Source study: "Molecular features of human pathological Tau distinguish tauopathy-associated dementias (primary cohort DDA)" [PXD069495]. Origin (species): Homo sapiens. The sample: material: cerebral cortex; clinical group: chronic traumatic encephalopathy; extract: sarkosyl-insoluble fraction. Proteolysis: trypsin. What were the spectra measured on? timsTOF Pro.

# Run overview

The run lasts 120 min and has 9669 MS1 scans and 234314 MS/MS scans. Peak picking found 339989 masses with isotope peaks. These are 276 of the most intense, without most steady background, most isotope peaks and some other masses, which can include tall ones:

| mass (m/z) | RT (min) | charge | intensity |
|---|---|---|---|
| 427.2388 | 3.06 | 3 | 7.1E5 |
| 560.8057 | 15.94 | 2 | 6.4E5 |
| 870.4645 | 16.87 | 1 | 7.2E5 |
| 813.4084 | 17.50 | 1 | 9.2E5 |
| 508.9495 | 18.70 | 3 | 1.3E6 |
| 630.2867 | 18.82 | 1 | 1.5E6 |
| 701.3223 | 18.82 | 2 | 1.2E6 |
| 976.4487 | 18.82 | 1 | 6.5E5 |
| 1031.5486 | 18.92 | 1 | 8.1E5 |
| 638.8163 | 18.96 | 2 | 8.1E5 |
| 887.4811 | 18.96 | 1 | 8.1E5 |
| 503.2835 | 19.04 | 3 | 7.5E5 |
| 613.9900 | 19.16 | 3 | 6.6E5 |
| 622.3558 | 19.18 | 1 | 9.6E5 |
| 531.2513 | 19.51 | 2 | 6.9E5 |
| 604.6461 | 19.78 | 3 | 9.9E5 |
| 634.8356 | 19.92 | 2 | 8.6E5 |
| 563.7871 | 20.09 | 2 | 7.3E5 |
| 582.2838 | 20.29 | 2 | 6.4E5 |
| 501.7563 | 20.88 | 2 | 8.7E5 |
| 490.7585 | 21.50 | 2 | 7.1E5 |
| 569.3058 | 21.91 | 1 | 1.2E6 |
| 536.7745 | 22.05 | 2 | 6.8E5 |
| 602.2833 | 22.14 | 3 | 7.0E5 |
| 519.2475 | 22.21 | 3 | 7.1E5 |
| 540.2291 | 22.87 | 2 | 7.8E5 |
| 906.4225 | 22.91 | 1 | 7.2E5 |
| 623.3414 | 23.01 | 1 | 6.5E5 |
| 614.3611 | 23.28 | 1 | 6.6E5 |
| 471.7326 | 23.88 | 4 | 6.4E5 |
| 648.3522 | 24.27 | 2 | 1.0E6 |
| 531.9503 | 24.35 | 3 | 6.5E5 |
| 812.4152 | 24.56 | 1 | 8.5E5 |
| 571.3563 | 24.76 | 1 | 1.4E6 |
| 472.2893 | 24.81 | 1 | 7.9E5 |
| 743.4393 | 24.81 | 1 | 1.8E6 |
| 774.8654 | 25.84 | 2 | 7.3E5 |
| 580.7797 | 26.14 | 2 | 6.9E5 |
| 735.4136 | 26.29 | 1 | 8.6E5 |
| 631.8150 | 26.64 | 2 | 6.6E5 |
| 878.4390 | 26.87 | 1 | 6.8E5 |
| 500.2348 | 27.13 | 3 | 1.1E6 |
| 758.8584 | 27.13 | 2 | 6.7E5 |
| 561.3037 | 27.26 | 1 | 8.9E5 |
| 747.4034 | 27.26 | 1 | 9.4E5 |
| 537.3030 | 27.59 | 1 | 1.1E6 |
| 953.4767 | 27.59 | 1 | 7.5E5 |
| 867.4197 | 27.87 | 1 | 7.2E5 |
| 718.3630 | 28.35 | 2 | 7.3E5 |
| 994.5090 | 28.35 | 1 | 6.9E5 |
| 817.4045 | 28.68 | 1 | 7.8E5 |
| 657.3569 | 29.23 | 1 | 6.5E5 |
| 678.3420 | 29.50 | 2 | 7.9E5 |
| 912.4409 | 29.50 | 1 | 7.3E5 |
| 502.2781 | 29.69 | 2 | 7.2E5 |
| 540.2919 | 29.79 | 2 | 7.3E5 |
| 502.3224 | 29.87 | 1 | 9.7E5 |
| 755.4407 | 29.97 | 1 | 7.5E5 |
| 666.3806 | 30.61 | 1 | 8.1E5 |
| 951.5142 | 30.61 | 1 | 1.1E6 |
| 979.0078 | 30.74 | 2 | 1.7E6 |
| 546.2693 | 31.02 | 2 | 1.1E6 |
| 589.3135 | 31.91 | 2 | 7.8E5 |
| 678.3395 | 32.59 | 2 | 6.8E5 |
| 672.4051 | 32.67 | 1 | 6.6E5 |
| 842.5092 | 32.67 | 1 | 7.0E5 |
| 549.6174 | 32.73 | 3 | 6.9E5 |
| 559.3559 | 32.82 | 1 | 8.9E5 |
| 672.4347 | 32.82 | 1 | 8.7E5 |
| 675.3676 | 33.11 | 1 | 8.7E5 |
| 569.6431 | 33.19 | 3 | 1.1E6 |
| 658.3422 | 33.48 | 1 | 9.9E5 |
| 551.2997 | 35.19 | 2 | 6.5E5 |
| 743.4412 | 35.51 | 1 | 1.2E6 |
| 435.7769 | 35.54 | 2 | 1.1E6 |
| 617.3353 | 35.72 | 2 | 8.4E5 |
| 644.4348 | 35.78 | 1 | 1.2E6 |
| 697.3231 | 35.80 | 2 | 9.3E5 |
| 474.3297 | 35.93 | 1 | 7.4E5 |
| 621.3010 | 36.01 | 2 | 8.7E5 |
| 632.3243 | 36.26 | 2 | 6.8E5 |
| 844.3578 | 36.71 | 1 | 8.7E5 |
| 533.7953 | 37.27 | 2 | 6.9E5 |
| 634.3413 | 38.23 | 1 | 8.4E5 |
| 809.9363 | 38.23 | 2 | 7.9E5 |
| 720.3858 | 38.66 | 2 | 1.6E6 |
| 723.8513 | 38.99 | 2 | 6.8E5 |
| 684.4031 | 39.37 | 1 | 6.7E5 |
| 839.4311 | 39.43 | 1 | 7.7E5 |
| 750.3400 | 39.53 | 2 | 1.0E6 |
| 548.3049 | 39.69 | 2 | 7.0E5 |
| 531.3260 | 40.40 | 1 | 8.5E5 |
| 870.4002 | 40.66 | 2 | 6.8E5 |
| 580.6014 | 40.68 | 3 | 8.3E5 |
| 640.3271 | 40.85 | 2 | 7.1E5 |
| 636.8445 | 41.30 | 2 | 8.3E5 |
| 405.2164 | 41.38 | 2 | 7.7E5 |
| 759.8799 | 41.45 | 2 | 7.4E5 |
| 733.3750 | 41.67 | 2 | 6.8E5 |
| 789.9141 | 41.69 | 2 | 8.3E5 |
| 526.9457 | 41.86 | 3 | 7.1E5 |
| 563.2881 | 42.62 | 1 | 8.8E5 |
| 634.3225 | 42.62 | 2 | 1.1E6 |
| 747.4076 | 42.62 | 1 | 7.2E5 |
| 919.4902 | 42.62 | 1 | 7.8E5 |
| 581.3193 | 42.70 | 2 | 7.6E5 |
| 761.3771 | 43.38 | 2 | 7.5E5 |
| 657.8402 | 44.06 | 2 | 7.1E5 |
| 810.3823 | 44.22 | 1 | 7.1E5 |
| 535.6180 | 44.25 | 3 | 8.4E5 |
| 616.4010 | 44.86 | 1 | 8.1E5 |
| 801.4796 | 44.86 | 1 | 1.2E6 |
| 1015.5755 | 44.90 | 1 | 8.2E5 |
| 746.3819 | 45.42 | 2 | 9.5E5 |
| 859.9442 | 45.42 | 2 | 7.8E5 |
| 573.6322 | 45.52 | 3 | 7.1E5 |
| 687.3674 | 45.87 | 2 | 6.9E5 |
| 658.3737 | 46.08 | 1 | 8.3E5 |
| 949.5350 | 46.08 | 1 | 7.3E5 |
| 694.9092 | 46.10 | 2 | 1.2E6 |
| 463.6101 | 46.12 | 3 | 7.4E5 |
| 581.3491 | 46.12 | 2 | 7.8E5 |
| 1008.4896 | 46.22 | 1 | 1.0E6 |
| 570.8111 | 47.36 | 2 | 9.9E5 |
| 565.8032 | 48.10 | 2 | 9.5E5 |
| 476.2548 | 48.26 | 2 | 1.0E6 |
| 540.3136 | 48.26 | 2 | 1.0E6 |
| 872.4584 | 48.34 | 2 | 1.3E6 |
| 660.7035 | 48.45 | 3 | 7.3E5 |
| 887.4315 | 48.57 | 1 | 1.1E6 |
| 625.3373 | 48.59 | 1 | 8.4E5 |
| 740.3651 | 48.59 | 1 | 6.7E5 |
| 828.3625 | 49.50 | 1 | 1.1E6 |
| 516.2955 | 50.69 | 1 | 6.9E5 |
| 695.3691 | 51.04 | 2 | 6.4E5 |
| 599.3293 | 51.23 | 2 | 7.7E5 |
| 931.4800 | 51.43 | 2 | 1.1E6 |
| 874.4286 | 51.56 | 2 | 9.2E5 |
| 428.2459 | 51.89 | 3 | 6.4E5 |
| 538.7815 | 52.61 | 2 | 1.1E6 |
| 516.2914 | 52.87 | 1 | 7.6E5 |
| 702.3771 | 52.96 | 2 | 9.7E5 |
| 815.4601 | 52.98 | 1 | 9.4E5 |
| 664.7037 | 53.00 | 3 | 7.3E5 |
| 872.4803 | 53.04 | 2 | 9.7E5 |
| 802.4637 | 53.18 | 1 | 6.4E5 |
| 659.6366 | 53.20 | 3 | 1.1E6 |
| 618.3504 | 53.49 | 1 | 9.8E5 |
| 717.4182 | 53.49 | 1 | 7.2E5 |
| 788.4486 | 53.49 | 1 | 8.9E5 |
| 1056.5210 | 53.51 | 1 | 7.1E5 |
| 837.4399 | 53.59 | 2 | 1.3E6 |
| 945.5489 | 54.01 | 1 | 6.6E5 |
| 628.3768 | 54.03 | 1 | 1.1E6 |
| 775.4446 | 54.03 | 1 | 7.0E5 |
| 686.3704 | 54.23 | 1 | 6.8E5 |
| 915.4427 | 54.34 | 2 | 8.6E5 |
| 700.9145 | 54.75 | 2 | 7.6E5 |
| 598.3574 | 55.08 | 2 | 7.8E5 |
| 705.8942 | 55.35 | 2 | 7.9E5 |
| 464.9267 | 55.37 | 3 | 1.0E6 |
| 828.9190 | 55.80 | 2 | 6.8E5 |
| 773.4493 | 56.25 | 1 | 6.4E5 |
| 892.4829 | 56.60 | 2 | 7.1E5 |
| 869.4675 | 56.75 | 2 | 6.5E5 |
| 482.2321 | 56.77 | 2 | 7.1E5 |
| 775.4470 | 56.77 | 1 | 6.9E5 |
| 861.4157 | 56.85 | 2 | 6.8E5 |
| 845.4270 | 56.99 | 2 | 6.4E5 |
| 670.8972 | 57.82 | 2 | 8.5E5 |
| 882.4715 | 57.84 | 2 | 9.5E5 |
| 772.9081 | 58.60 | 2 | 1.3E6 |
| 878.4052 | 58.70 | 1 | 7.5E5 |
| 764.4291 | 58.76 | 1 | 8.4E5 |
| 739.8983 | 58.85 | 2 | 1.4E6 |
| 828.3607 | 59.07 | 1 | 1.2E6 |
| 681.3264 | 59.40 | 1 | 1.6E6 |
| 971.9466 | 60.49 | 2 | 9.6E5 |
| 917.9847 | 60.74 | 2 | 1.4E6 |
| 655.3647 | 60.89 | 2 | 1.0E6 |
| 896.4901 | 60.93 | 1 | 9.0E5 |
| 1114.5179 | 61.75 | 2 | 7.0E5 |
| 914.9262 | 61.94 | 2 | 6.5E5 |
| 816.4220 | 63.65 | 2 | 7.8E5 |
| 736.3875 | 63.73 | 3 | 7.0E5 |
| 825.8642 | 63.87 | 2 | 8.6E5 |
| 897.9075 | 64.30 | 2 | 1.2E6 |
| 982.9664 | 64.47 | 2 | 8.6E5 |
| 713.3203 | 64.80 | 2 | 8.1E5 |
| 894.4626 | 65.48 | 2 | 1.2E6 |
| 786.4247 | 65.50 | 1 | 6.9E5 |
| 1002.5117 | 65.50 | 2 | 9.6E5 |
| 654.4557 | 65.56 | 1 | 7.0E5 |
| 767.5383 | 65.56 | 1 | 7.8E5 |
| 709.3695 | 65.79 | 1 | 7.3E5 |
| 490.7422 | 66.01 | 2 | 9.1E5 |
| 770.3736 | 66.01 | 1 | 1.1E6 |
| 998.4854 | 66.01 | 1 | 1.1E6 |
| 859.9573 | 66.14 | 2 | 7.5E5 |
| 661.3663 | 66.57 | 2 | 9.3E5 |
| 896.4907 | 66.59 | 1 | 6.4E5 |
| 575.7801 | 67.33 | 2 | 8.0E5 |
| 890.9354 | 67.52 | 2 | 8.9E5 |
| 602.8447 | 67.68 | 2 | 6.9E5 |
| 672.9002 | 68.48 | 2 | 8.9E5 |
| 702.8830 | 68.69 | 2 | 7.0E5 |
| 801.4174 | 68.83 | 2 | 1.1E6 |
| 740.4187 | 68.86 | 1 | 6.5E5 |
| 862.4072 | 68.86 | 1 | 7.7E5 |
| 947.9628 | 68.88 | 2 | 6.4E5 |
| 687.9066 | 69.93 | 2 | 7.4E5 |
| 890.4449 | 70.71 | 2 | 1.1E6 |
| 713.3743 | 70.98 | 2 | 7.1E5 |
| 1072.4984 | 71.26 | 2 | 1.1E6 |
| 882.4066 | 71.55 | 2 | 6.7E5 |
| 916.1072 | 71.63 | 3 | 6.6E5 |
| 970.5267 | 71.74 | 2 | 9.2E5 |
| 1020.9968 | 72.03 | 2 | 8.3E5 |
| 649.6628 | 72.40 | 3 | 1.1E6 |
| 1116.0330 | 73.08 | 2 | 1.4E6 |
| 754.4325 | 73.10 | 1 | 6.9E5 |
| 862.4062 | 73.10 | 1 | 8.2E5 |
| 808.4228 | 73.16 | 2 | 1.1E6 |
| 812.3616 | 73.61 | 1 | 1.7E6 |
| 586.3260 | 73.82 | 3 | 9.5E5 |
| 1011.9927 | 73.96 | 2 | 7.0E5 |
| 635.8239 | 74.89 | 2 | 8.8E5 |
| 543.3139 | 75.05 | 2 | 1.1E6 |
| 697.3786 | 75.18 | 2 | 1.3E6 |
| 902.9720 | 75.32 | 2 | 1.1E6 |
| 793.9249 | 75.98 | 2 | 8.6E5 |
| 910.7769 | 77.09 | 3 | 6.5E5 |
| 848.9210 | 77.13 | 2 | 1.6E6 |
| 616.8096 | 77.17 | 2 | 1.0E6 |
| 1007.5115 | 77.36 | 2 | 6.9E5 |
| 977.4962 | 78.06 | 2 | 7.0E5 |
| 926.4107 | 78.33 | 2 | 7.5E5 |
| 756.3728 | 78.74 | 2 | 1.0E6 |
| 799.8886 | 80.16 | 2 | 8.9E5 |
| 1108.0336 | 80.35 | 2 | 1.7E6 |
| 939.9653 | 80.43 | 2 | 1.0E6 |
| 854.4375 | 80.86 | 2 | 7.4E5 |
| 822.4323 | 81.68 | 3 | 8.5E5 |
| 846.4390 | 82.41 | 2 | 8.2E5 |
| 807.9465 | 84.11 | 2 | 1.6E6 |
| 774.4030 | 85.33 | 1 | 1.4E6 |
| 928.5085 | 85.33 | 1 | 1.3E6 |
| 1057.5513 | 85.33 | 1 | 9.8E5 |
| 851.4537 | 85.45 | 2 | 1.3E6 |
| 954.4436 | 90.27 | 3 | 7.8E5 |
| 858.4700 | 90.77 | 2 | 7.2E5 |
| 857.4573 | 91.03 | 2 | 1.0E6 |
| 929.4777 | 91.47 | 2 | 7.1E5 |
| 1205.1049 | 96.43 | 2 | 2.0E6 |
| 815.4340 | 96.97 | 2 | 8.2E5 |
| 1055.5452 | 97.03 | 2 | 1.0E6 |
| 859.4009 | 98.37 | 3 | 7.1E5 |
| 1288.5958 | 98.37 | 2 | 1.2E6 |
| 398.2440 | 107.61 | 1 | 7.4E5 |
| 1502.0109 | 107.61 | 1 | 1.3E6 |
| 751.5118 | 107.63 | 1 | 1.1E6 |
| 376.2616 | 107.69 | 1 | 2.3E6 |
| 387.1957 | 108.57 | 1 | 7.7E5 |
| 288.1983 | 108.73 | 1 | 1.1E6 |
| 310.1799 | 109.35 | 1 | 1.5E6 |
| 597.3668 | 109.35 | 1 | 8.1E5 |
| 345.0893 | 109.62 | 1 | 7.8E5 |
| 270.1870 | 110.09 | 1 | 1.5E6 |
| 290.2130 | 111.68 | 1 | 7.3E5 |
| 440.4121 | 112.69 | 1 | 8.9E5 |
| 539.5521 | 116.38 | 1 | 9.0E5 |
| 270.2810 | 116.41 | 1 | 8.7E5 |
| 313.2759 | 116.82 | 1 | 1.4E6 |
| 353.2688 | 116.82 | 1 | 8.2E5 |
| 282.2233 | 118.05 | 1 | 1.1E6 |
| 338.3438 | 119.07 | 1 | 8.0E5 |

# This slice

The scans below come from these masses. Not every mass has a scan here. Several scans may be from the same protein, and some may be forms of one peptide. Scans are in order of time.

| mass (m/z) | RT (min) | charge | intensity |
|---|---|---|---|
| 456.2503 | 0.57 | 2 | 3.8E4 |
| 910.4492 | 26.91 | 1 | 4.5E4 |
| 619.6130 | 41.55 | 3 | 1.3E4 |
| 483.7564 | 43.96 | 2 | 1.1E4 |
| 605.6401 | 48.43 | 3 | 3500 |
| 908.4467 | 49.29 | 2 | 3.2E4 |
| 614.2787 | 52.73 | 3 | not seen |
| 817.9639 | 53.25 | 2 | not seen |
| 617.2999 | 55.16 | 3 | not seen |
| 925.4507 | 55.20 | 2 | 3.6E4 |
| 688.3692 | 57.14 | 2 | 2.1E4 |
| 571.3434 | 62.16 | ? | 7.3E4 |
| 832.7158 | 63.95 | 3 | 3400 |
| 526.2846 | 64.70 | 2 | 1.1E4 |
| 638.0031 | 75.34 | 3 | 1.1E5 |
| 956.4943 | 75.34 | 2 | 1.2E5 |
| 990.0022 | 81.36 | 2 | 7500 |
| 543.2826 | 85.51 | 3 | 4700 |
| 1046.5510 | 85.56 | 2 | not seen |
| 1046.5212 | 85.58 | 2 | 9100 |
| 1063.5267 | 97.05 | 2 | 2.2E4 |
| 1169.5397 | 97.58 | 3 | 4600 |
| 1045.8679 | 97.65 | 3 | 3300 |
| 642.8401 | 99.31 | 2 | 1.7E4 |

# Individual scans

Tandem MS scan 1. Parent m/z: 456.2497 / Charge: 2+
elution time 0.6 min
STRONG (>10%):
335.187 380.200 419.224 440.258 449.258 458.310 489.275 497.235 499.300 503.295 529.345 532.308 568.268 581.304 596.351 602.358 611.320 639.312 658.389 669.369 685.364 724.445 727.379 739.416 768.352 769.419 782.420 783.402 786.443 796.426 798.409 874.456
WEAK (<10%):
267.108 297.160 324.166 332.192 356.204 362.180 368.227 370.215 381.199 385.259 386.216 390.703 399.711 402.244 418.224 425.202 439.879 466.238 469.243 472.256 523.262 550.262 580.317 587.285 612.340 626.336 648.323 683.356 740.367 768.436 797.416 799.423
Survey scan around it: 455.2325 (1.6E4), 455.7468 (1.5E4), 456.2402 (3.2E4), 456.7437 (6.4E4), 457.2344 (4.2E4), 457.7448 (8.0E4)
Top hit: LEHLSGAGK (0.98)
Explained peaks:
- y4+, 332.192
- y5+, 419.224
- y6+, 532.308
- y7+, 669.369
- y7++, 335.187
- y8+, 798.409
- y8++, 399.711
- y8-H2O++, 390.703
- b3-H2O+, 362.180

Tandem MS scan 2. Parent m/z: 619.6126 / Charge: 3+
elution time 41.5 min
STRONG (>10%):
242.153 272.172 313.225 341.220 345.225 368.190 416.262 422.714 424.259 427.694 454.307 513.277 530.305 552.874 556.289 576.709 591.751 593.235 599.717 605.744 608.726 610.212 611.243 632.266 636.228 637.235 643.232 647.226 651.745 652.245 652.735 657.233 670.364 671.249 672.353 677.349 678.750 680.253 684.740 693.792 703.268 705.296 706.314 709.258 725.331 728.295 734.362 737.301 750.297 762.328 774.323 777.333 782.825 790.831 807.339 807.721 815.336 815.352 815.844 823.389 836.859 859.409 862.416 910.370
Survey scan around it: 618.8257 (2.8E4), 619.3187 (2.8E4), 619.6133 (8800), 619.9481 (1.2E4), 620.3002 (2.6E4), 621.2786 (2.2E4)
Top hit: AIGVLTSGGDAQGM(ox)NAAVR plus an iron(III) ion in place of three protons (+52.911 Da), site not determined (0.90)
Explained peaks:
- y3+, 345.225
- y4+, 416.262
- y5+, 530.305
- y6+, 677.349
- y7+, 734.362
- y8+, 862.416
- y13++, 651.745
- y17++, 836.859
- b3+, 242.153
- b4+, 341.220
- b5+, 454.307
- y5-NH3+, 513.277
- y7-CH4SO+, 670.364
- y12-NH3++, 599.717
- y13-NH3++, 643.232
- y15-NH3++, 750.297
- a4+, 313.225
- y13++ M+1, 652.245

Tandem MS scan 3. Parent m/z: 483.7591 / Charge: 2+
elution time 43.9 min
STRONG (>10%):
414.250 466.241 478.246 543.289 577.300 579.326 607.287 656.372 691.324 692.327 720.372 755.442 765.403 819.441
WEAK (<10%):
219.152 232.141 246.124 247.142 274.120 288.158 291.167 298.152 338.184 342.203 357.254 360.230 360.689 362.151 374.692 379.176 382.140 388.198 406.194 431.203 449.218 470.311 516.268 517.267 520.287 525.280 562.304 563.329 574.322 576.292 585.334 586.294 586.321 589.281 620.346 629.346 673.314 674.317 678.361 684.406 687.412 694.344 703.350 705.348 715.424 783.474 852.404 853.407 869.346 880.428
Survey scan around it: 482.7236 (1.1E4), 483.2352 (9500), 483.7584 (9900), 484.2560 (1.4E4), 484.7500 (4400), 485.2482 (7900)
Top hit: FVLEVM(ox)GR (0.99)
Explained peaks:
- y2+, 232.141
- y3+, 379.176
- y4+, 478.246
- y5+, 607.287
- y6+, 720.372
- y6++, 360.689
- y7+, 819.441
- b2+, 247.142
- b3+, 360.230
- y3-NH3+, 362.151
- y4-CH4SO+, 414.250
- y5-CH4SO+, 543.289
- y5-H2O+, 589.281
- y6-CH4SO+, 656.372
- y6-NH3+, 703.350
- y7-CH4SO+, 755.442
- a2+, 219.152
- int VLE, 342.203

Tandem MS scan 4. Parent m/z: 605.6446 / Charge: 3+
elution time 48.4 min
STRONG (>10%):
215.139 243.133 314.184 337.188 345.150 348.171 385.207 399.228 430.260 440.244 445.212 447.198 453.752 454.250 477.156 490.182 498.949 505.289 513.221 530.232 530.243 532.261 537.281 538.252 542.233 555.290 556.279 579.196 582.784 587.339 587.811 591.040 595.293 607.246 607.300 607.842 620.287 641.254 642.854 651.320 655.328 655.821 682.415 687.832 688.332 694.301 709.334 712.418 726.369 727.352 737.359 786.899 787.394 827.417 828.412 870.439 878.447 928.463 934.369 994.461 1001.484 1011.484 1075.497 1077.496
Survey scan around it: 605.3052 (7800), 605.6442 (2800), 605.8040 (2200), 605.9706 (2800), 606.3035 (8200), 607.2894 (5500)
Top hit: IEVVDAIM(ox)TTAQSHQR (0.99)
Explained peaks:
- y3+, 440.244
- y5+, 655.328
- y6+, 726.369
- y7+, 827.417
- y8+, 928.463
- y9+, 1075.497
- y9++, 538.252
- y12++, 687.832
- y13++, 737.359
- y14++, 786.899
- b2+, 243.133
- y6-NH3+, 709.334
- a2+, 215.139
- int VVDA, 385.207
- int VDAI, 399.228
- y12++ M+1, 688.332
- y14++ M+1, 787.394

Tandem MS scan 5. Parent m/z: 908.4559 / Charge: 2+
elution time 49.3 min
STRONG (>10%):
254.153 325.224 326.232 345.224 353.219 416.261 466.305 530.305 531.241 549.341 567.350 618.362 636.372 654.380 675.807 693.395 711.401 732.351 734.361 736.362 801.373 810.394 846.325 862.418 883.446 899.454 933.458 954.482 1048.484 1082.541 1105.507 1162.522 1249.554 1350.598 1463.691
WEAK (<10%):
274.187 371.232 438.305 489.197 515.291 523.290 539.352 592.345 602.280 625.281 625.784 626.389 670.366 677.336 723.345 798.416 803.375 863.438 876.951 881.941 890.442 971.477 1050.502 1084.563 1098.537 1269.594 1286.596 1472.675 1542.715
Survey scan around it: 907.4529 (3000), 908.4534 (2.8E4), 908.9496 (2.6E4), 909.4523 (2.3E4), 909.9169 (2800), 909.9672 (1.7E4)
Top hit: (fo)-AIGVLTSGGDAQGMNAAVR (0.35)
Explained peaks:
- y2+, 274.187
- y3+, 345.224
- y4+, 416.261
- y5+, 530.305
- b7+, 670.366
- b10+, 899.454
- b12+, 1098.537
- b14+, 1286.596
- b17+, 1542.715
- b14-NH3+, 1269.594

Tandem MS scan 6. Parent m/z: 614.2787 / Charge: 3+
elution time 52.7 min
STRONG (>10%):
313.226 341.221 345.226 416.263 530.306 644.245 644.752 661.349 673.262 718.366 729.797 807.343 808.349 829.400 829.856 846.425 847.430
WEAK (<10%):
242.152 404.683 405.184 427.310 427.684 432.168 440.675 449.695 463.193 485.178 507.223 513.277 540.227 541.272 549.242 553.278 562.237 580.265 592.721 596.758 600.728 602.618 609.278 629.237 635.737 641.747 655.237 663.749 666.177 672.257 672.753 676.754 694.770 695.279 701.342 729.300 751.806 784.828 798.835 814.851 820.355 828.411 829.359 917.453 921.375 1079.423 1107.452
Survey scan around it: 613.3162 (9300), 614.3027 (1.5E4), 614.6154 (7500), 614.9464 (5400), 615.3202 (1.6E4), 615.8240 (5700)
Relative to scan 2, the neutral mass is about 16.00 Da lighter. Recurring here: that scan's b3+, b4+, y3+, y4+ and y5+. Moved by the same mass: that scan's y6+ to 661.349, y7+ to 718.366, y8+ to 846.425.
Top hit: AIGVLTSGGDAQGMNAAVR with an iron(III) ion in place of three protons (+52.911 Da) (unlocalised) (0.90)
Explained peaks:
- y3+, 345.226
- y4+, 416.263
- y5+, 530.306
- y6+, 661.349
- y7+, 718.366
- y8+, 846.425
- y9+, 917.453
- b3+, 242.152
- b4+, 341.221
- y5-NH3+, 513.277
- y7-NH3+, 701.342
- y8-NH3+, 829.400
- y17-NH3++, 820.355
- a4+, 313.226
- y8+ M+1, 847.430

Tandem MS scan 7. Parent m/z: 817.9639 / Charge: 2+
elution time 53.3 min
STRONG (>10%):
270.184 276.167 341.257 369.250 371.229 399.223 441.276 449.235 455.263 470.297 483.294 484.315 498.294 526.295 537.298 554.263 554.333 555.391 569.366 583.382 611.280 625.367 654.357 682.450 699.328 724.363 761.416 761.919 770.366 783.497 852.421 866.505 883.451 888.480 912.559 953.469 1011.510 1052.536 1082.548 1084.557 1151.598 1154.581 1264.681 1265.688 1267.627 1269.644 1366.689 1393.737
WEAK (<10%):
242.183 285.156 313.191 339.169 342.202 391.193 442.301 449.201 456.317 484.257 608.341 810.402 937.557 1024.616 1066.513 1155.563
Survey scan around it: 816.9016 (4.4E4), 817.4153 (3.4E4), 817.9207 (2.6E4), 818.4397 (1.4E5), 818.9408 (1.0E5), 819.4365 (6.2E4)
Top hit: IKELVVTQLGYDTR (0.99)
Explained peaks:
- y2+, 276.167
- y3+, 391.193
- y4+, 554.263
- y5+, 611.280
- y6+, 724.363
- y7+, 852.421
- y8+, 953.469
- y9+, 1052.536
- y10+, 1151.598
- y11+, 1264.681
- y12+, 1393.737
- y13++, 761.416
- b2+, 242.183
- b3+, 371.229
- b4+, 484.315
- b5+, 583.382
- b6+, 682.450
- b7+, 783.497
- a4+, 456.317
- a5+, 555.391
- int ELV, 342.202
- int LGYD, 449.201
- int KELV, 470.297
- y13++ M+1, 761.919
- y11+ M+1, 1265.688
Apparently also in the isolation window: AVVVNAAQLASYSQSK [z=2] - b3+ 270.184, b4+ 369.250, y4+ 449.235, b5+ 483.294, b6+ 554.333, b7+ 625.367, y6+ 699.328, y7+ 770.366, b9+ 866.505, y8+ 883.451, y9+ 1011.510, y10+ 1082.548, y12+ 1267.627, y13+ 1366.689

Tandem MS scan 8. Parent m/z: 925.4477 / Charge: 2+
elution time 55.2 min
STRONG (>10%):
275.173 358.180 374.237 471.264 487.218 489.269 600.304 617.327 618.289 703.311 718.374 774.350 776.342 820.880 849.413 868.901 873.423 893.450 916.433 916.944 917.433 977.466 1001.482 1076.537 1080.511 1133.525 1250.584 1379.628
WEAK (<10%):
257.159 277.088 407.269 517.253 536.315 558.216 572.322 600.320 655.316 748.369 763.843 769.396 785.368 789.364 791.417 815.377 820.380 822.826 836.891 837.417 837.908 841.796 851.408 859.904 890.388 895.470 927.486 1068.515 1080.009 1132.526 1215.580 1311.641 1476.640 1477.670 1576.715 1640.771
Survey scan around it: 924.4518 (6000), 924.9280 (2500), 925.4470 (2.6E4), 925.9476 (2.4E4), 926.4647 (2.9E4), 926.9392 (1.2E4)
Top hit: LPLM(ox)EC(pam)VQMTQDVQK (0.99)
Explained peaks:
- y2+, 275.173
- y3+, 374.237
- y4+, 489.269
- y5+, 617.327
- y6+, 718.374
- y7+, 849.413
- y8+, 977.466
- y9+, 1076.537
- y10+, 1250.584
- y11+, 1379.628
- y12++, 763.843
- y13++, 820.380
- y14++, 868.901
- b4+, 471.264
- b5+, 600.304
- b6+, 774.350
- b7+, 873.423
- b8+, 1001.482
- b9+, 1132.526
- b12+, 1476.640
- y2-H2O+, 257.159
- y14-H2O++, 859.904
- b4-CH4SO+, 407.269
- b9-CH4SO+, 1068.515
- b10-H2O+, 1215.580
- precursor-CH4SO++, 893.450
- precursor-H2O++, 916.433
- precursor-NH3++, 916.944
- int PLM(ox), 358.180

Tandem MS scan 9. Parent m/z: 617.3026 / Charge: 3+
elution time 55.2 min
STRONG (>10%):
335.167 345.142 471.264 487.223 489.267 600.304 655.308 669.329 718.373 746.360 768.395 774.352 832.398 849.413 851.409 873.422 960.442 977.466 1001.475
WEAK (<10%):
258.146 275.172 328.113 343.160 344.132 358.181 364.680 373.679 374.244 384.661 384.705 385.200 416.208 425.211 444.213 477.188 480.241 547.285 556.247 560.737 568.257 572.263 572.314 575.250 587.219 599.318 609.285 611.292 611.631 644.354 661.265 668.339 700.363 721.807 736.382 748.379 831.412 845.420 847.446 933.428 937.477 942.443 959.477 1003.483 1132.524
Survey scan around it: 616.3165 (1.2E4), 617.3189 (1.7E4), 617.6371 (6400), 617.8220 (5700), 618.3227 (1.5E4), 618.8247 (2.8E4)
The same neutral mass as scan 8, at another charge and at about the same time. Recurring here: that scan's b8+, b9+, y2+, y3+, y4+, y6+, y7+ and y8+.
Top hit: LPLM(ox)EC(pam)VQMTQDVQK (0.98)
Explained peaks:
- y2+, 275.172
- y3+, 374.244
- y4+, 489.267
- y6+, 718.373
- y7+, 849.413
- y7++, 425.211
- y8+, 977.466
- b4+, 471.264
- b5+, 600.304
- b6+, 774.352
- b7+, 873.422
- b8+, 1001.475
- b9+, 1132.524
- y2-NH3+, 258.146
- y5-H2O+, 599.318
- y6-H2O+, 700.363
- y7-H2O+, 831.412
- y7-H2O++, 416.208
- y8-NH3+, 960.442
- b8-CH4SO+, 937.477
- a5+, 572.314
- a6+, 746.360
- a7+, 845.420
- precursor-H2O+++, 611.292
- precursor-NH3+++, 611.631
- int QDV, 343.160
- int TQD, 345.142
- int PLM(ox), 358.181
- int TQDV, 444.213
- int PLM(ox)E, 487.223
- int PLM(ox)EC(pam), 661.265

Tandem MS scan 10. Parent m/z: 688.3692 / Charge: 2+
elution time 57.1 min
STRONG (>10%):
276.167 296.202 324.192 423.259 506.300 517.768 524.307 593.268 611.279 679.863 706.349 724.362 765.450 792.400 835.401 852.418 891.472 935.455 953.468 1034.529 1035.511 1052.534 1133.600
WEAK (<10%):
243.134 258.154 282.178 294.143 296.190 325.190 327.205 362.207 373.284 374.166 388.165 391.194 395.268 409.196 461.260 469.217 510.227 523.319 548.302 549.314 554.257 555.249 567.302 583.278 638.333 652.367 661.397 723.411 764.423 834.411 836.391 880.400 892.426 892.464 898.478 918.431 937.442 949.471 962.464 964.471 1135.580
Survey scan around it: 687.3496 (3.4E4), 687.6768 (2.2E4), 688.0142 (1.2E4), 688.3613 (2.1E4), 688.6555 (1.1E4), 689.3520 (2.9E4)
Top hit: (pyro)-ELVVTQLGYDTR (0.40)
Explained peaks:
- y2+, 276.167
- y3+, 391.194
- y4+, 554.257
- y5+, 611.279
- y6+, 724.362
- y7+, 852.418
- y8+, 953.468
- y9+, 1052.534
- b3+, 324.192
- b4+, 423.259
- b5+, 524.307
- b6+, 652.367
- b7+, 765.450
- y2-H2O+, 258.154
- y3-NH3+, 374.166
- y5-H2O+, 593.268
- y6-H2O+, 706.349
- y7-H2O+, 834.411
- y7-NH3+, 835.401
- y8-H2O+, 935.455
- y9-H2O+, 1034.529
- y9-NH3+, 1035.511
- y9-H2O++, 517.768
- y10-H2O+, 1133.600
- y10-H2O++, 567.302
- b5-H2O+, 506.300
- a4+, 395.268

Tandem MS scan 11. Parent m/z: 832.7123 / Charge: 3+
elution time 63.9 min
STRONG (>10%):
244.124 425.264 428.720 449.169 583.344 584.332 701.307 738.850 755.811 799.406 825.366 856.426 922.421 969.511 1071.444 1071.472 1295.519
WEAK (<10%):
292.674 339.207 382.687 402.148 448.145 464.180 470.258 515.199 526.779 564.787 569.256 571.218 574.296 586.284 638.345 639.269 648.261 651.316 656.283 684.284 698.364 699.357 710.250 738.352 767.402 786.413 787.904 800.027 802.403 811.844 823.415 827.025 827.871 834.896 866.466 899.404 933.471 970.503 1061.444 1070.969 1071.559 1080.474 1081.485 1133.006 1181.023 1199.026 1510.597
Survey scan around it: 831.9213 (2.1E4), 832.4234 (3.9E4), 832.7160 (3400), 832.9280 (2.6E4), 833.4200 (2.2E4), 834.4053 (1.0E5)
Top hit: VGSIDNDFC(pam)GTDMTIGTDSALHR (0.90)
Explained peaks:
- y3+, 425.264
- y6+, 698.364
- y7+, 799.406
- y8+, 856.426
- y8++, 428.720
- y9+, 969.511
- y22++, 1199.026
- b6+, 586.284
- b7+, 701.307
- b12+, 1295.519
- y10-H2O++, 526.779
- b4-H2O+, 339.207
- b6-NH3+, 569.256
- b7-NH3+, 684.284
- b10-H2O+, 1061.444
- b14-NH3+, 1510.597
- precursor-NH3+++, 827.025
- int TDMT, 449.169

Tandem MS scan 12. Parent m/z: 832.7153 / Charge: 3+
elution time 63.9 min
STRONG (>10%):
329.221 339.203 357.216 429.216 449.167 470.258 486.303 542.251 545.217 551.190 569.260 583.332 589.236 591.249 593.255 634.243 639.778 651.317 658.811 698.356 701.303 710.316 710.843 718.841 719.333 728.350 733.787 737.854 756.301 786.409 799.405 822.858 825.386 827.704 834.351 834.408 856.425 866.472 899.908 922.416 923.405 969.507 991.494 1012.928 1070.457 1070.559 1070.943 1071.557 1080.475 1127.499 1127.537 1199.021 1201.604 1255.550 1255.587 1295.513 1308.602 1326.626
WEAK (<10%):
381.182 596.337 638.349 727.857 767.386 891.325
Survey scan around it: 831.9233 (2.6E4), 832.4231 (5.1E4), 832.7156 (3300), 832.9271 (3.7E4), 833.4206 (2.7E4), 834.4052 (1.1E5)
Same precursor as scan 11 and at about the same time. Shared peaks include that scan's b7+, b12+, y6+, y7+, y8+, y9+ and y22++.
Top hit: VGSIDNDFC(pam)GTDMTIGTDSALHR (0.99)
Explained peaks:
- y5+, 583.332
- y6+, 698.356
- y7+, 799.405
- y8+, 856.425
- y9+, 969.507
- y10+, 1070.559
- y11+, 1201.604
- y12++, 658.811
- y14++, 737.854
- y18++, 1012.928
- y19++, 1070.457
- y22++, 1199.021
- b4+, 357.216
- b7+, 701.303
- b12+, 1295.513
- b4-H2O+, 339.203
- b6-NH3+, 569.260
- int TDMT, 449.167
- int NDFC(pam), 551.190
- y10+ M+1, 1071.557

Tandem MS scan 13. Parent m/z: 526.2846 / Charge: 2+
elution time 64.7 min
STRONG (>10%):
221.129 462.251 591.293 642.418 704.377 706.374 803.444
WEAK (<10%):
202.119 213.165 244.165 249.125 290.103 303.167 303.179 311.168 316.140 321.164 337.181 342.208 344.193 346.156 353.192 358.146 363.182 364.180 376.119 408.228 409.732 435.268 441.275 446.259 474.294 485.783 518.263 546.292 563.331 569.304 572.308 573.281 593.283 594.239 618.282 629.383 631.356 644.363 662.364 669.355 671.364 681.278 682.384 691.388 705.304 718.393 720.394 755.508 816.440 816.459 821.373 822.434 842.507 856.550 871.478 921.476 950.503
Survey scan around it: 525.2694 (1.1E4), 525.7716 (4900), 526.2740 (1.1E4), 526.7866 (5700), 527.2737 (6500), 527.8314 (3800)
Top hit: TFVLEVMGR (0.99)
Explained peaks:
- y3+, 363.182
- y4+, 462.251
- y5+, 591.293
- y6+, 704.377
- y7+, 803.444
- b2+, 249.125
- y3-NH3+, 346.156
- y5-H2O+, 573.281
- b5-H2O+, 572.308
- a2+, 221.129
- int VLEV, 441.275

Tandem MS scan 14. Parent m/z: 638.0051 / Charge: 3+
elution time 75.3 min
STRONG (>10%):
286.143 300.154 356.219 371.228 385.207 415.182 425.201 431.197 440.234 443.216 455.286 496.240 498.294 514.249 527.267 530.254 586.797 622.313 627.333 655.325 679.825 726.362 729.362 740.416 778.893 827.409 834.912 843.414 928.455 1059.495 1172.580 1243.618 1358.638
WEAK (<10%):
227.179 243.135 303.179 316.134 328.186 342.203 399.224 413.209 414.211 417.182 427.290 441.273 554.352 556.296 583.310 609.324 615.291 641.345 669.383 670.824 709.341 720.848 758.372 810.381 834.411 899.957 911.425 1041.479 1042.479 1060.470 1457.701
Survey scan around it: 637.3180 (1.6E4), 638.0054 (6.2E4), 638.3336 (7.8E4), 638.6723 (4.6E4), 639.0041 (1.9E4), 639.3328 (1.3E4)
Relative to scan 4, the neutral mass is about 97.08 Da heavier. Recurring here: scan 4's y3+, y5+, y6+, y7+ and y8+. Shifted by that mass, divided by the ion's charge: scan 4's y9+ to 1172.580 (y10+ here), y9++ to 586.797 (y10++ here).
Top hit: IIEVVDAIMTTAQSHQR (0.99)
Explained peaks:
- y2+, 303.179
- y3+, 440.234
- y4+, 527.267
- y5+, 655.325
- y6+, 726.362
- y7+, 827.409
- y7++, 414.211
- y8+, 928.455
- y9+, 1059.495
- y9++, 530.254
- y10+, 1172.580
- y10++, 586.797
- y11+, 1243.618
- y11++, 622.313
- y12+, 1358.638
- y12++, 679.825
- y13+, 1457.701
- y13++, 729.362
- y14++, 778.893
- y15++, 843.414
- y16++, 899.957
- b2+, 227.179
- b3+, 356.219
- b4+, 455.286
- b5+, 554.352
- b6+, 669.383
- b7+, 740.416
- y6-NH3+, 709.341
- y7-NH3+, 810.381
- y8-NH3+, 911.425
- y9-H2O+, 1041.479
- y9-NH3+, 1042.479
- y12-H2O++, 670.824
- y13-NH3++, 720.848
- y15-H2O++, 834.411
- y15-NH3++, 834.912
- a4+, 427.290
- int IE, 243.135
- int DAI, 300.154
- int EVV, 328.186
- int IEV, 342.203
- int VVDA, 385.207
- int VDAI, 399.224
- int DAIM, 431.197

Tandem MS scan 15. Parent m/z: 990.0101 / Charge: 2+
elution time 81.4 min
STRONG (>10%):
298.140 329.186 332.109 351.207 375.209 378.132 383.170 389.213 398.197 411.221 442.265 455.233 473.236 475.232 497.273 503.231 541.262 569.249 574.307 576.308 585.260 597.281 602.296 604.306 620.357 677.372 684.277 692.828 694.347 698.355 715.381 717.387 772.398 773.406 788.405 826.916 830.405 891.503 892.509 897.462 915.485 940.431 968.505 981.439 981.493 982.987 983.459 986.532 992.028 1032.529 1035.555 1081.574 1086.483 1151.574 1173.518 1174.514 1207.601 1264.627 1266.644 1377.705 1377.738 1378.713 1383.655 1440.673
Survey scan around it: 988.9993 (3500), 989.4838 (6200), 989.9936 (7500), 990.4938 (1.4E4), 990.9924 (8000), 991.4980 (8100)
Top hit: TNLC(pam)VIGGDGSLTGANLFR (0.50) / TNLC(pam)VIGGDGSLTGANIFR (0.50)
Explained peaks (best match):
- y5+, 620.357
- y6+, 677.372
- y8+, 891.503
- y10+, 1035.555
- y12+, 1207.601
- y12++, 604.306
- y13+, 1264.627
- y14+, 1377.705
- b4+, 503.231
- b5+, 602.296
- b6+, 715.381
- b7+, 772.398
- b6-NH3+, 698.355
- b10-H2O+, 983.459
- a4+, 475.232
- precursor-NH3++, 981.493
- b7+ M+1, 773.406
- y8+ M+1, 892.509
- y14+ M+1, 1378.713

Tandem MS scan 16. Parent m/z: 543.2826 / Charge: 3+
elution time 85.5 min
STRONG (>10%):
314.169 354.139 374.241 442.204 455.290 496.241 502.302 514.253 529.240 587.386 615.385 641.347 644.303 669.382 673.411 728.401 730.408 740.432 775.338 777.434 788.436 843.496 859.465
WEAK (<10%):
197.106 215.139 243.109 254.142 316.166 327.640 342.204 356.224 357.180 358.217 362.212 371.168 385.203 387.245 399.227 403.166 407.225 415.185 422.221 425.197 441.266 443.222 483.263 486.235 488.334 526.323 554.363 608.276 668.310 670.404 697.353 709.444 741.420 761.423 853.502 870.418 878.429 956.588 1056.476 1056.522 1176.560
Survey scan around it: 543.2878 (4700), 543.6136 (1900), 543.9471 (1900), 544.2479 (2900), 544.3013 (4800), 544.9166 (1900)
Compared with scan 14, this peptide measures about 284.17 Da lighter. Shared peaks include scan 14's b3+, b4+, b5+, b6+ and b7+. Shifted by that mass: scan 14's y5+ to 371.168 (y3+ here), y6+ to 442.204 (y4+ here), y8+ to 644.303 (y6+ here), y9+ to 775.338 (y7+ here).
Top hit: IIEVVDAIMTTAQSH (0.99)
Explained peaks:
- y2+, 243.109
- y3+, 371.168
- y4+, 442.204
- y6+, 644.303
- y7+, 775.338
- b3+, 356.224
- b4+, 455.290
- b5+, 554.363
- b6+, 669.382
- b7+, 740.432
- b8+, 853.502
- y3-NH3+, 354.139
- y8-H2O+, 870.418
- y10-H2O+, 1056.476
- y10-NH3++, 529.240
- int VVD, 314.169
- int IEV, 342.204
- int VDAI, 399.227

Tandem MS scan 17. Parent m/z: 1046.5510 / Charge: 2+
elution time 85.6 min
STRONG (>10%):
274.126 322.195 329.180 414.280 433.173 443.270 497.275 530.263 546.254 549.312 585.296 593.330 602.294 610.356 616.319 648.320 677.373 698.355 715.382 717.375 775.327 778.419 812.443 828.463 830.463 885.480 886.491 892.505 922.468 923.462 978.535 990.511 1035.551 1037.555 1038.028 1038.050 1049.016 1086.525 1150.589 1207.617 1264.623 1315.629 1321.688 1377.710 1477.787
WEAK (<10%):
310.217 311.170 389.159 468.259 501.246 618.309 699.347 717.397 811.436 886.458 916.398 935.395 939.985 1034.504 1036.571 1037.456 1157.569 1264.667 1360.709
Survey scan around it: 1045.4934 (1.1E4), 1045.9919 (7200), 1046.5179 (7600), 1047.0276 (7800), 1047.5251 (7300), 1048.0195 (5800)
Top hit: ITNLC(pam)VIGGDGSLTGANLFR (0.50) / ITNLC(pam)VIGGDGSLTGANIFR (0.50)
Explained peaks (best match):
- y4+, 549.312
- y6+, 677.373
- y7+, 778.419
- y9+, 978.535
- y10+, 1035.551
- y11+, 1150.589
- y12+, 1207.617
- y13+, 1264.623
- y14+, 1377.710
- b3+, 329.180
- b5+, 616.319
- b6+, 715.382
- b7+, 828.463
- b8+, 885.480
- b3-H2O+, 311.170
- b6-NH3+, 698.355
- b7-NH3+, 811.436
- precursor-NH3++, 1038.028
- int NLC(pam)V, 501.246

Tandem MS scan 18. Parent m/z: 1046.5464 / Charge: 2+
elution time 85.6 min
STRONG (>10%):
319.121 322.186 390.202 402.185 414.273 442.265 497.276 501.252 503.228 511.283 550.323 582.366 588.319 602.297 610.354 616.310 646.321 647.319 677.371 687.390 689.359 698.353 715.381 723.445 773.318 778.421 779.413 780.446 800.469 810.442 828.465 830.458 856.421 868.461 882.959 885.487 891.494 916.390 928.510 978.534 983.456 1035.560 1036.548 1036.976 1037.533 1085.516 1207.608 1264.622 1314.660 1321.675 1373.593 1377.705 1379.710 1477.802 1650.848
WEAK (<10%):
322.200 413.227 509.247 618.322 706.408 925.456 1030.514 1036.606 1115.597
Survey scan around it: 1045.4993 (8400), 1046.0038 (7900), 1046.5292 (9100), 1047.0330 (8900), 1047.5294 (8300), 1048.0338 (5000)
Top hit: ITNLC(pam)VIGGDGSLTGANLFR (0.50) / ITNLC(pam)VIGGDGSLTGANIFR (0.50)
Explained peaks (best match):
- y2+, 322.186
- y6+, 677.371
- y7+, 778.421
- y8+, 891.494
- y9+, 978.534
- y10+, 1035.560
- y12+, 1207.608
- y13+, 1264.622
- y14+, 1377.705
- y14++, 689.359
- y16+, 1650.848
- b4+, 442.265
- b5+, 616.310
- b6+, 715.381
- b7+, 828.465
- b8+, 885.487
- b13+, 1314.660
- b6-NH3+, 698.353
- b7-H2O+, 810.442
- b8-NH3+, 868.461
- a4+, 414.273
- a5+, 588.319
- a7+, 800.469
- precursor-H2O++, 1037.533
- int NLC(pam)V, 501.252
- int TNLC(pam), 503.228

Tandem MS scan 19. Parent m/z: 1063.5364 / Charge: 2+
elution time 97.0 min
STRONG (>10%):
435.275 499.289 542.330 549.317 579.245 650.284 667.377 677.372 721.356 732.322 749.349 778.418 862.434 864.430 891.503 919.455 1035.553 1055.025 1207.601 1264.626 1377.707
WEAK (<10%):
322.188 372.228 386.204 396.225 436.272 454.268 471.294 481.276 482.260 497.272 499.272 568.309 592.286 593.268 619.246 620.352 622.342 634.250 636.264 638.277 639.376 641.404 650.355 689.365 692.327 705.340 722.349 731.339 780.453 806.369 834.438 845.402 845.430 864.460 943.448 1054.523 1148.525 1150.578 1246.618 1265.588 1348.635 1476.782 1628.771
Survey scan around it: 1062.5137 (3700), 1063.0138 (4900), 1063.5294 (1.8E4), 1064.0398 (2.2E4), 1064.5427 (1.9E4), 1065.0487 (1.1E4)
Top hit: GITNLC(triox)VIGGDGSLTGANLFR (0.45) / GITNLC(triox)VIGGDGSLTGANIFR (0.45)
Explained peaks (best match):
- y2+, 322.188
- y3+, 435.275
- y4+, 549.317
- y5+, 620.352
- y6+, 677.372
- y7+, 778.418
- y8+, 891.503
- y10+, 1035.553
- y11+, 1150.578
- y12+, 1207.601
- y13+, 1264.626
- y14+, 1377.707
- y14++, 689.365
- y15+, 1476.782
- b4+, 386.204
- b5+, 499.289
- b6+, 650.284
- b7+, 749.349
- b8+, 862.434
- b9+, 919.455
- b12+, 1148.525
- b14+, 1348.635
- y13-H2O+, 1246.618
- b5-H2O+, 481.276
- b5-NH3+, 482.260
- b7-H2O+, 731.339
- b7-NH3+, 732.322
- b8-NH3+, 845.402
- a5+, 471.294
- a7+, 721.356
- a8+, 834.438
- precursor-H2O++, 1054.523
- precursor-NH3++, 1055.025

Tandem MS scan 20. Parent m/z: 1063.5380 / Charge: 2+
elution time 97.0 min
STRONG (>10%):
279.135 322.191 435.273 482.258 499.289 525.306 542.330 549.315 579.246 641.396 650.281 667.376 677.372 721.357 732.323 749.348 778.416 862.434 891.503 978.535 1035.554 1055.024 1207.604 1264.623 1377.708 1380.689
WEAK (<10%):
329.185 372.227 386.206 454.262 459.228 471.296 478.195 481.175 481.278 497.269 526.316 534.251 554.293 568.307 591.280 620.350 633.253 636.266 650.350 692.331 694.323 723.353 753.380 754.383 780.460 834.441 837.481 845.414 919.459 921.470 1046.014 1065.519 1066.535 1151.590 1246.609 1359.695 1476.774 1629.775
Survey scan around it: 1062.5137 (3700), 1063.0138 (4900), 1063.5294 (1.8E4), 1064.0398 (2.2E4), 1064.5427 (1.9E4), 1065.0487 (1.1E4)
Top hit: GITNLC(triox)VIGGDGSLTGANLFR (0.45) / GITNLC(triox)VIGGDGSLTGANIFR (0.45)
Explained peaks (best match):
- y2+, 322.191
- y3+, 435.273
- y4+, 549.315
- y5+, 620.350
- y6+, 677.372
- y7+, 778.416
- y8+, 891.503
- y9+, 978.535
- y10+, 1035.554
- y12+, 1207.604
- y13+, 1264.623
- y14+, 1377.708
- y15+, 1476.774
- b4+, 386.206
- b5+, 499.289
- b6+, 650.281
- b7+, 749.348
- b8+, 862.434
- b9+, 919.459
- y13-H2O+, 1246.609
- y14-H2O+, 1359.695
- b5-H2O+, 481.278
- b5-NH3+, 482.258
- b6-NH3+, 633.253
- b7-NH3+, 732.323
- b8-NH3+, 845.414
- a7+, 721.357
- a8+, 834.441
- precursor-NH3++, 1055.024
- int NLC(triox)V, 478.195

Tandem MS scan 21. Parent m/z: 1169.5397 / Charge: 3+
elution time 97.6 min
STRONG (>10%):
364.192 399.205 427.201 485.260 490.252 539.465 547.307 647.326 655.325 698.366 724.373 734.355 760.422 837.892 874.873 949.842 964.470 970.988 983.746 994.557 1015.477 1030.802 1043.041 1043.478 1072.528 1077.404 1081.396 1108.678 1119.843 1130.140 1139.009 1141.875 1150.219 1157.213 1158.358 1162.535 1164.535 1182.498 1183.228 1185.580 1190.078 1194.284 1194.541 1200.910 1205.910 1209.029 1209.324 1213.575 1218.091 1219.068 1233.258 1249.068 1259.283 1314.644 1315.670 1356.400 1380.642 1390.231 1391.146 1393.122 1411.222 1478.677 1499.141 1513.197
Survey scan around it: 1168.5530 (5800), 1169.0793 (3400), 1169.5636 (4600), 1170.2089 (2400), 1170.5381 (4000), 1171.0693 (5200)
Top hit: YAYLNVVGMVGSIDNDFC(pam)GTDMTIGTDSALHR (0.60)
Explained peaks:
- y6+, 698.366
- y9++, 485.260
- b6+, 724.373

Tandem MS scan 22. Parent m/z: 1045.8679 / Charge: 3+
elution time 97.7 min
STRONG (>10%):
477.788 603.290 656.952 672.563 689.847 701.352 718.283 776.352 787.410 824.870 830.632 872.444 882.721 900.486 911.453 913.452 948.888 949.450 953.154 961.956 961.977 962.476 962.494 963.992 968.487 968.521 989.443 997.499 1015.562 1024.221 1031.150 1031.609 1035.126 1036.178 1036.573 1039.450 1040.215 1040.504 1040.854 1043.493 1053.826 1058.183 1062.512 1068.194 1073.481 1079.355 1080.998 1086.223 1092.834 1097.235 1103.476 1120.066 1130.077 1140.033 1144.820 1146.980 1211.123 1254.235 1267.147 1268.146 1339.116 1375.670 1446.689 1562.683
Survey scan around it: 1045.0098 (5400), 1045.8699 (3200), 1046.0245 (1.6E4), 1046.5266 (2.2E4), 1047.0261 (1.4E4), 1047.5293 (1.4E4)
Top hit: M(ox)GVEAVIALLEATPDTPAC(pam)VVSLN(deam)GNHAVR (0.45) / M(ox)GVEAVIALLEATPDTPAC(pam)VVSLNGN(deam)HAVR (0.10)
Explained peaks (best match):
- y9+, 968.487
- y17++, 911.453
- y18++, 961.977
- y19++, 997.499
- y24++, 1267.147
- b6+, 603.290
- b8+, 787.410
- b9+, 900.486
- y18++ M+1, 962.476

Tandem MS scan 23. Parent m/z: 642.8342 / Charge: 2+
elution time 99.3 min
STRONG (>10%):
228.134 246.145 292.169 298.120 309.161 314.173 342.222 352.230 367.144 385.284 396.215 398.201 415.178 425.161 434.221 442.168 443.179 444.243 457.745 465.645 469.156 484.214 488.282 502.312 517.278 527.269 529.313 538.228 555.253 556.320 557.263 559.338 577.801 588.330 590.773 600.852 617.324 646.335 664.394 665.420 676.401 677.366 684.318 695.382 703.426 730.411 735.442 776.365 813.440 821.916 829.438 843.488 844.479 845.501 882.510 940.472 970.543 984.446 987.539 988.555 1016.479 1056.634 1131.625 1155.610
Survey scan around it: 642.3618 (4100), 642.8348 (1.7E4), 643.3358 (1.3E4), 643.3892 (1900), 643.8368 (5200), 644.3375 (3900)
Top hit: (pyro)-EWSGLLEELAR (0.60)
Explained peaks:
- y4+, 488.282
- y5+, 617.324
- y5++, 309.161
- y6+, 730.411
- y7+, 843.488
- y9+, 987.539
- b2+, 298.120
- b4+, 442.168
- b5+, 555.253
- y8-H2O+, 882.510
- y10-H2O+, 1155.610
- b3-H2O+, 367.144

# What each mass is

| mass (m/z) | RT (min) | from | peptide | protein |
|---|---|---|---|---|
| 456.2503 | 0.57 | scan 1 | LEHLSGAGK | PFKP |
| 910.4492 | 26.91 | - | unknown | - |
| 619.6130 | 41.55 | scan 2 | AIGVLTSGGDAQGM(ox)NAAVR with an iron(III) ion in place of three protons (+52.911 Da); the site is not settled | PFKP (or a close relative) |
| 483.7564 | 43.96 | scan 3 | FVLEVM(ox)GR | PFKP (or a close relative) |
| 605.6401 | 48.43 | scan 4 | IEVVDAIM(ox)TTAQSHQR | PFKP |
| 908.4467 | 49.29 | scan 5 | (fo)-AIGVLTSGGDAQGMNAAVR (only a guess) | PFKP (or a close relative), if the peptide is right |
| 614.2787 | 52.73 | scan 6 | AIGVLTSGGDAQGMNAAVR with an iron(III) ion in place of three protons (+52.911 Da); the site is not settled | PFKP (or a close relative) |
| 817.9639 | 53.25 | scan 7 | IKELVVTQLGYDTR | PFKP |
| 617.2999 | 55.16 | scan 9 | LPLM(ox)EC(pam)VQMTQDVQK | PFKP |
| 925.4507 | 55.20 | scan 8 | LPLM(ox)EC(pam)VQMTQDVQK | PFKP |
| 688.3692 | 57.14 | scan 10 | (pyro)-ELVVTQLGYDTR (only a guess) | PFKP, if the peptide is right |
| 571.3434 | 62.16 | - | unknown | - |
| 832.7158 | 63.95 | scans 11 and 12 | VGSIDNDFC(pam)GTDMTIGTDSALHR | PFKP (or a close relative) |
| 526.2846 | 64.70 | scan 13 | TFVLEVMGR | PFKP (or a close relative) |
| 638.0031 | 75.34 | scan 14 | IIEVVDAIMTTAQSHQR | PFKP |
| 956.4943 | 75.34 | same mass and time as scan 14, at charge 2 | IIEVVDAIMTTAQSHQR | PFKP |
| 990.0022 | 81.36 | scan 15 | TNLC(pam)VIGGDGSLTGANLFR (I or L uncertain) | PFKP (or a close relative) |
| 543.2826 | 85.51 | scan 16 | IIEVVDAIMTTAQSH | PFKP |
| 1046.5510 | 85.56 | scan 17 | ITNLC(pam)VIGGDGSLTGANLFR (I or L uncertain) | PFKP (or a close relative) |
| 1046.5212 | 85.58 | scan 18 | ITNLC(pam)VIGGDGSLTGANLFR (I or L uncertain) | PFKP (or a close relative) |
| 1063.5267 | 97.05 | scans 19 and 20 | GITNLC(triox)VIGGDGSLTGANLFR (I or L uncertain) | PFKP (or a close relative) |
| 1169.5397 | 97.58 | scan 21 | YAYLNVVGMVGSIDNDFC(pam)GTDMTIGTDSALHR (uncertain) | PFKP, if the peptide is right |
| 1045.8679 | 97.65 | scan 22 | M(ox)GVEAVIALLEATPDTPAC(pam)VVSLN(deam)GNHAVR (only a guess) | PFKP, if the peptide is right |
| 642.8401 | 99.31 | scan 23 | (pyro)-EWSGLLEELAR (uncertain) | PFKP, if the peptide is right |

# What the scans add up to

- Scans 1, 2, 3, 4, 6, 7, 8, 9, 11, 12, 13, 14, 15, 16, 17, 18, 19 and 20: 13 peptides of ATP-dependent 6-phosphofructokinase, platelet type (PFKP, Q01813). These scans cover residues 17-44, 118-138, 171-219, 288-301 and 355-369 of its 784 residues. 7 of the peptides could also come from a close relative. Scans 5, 10, 21, 22 and 23 may belong here too.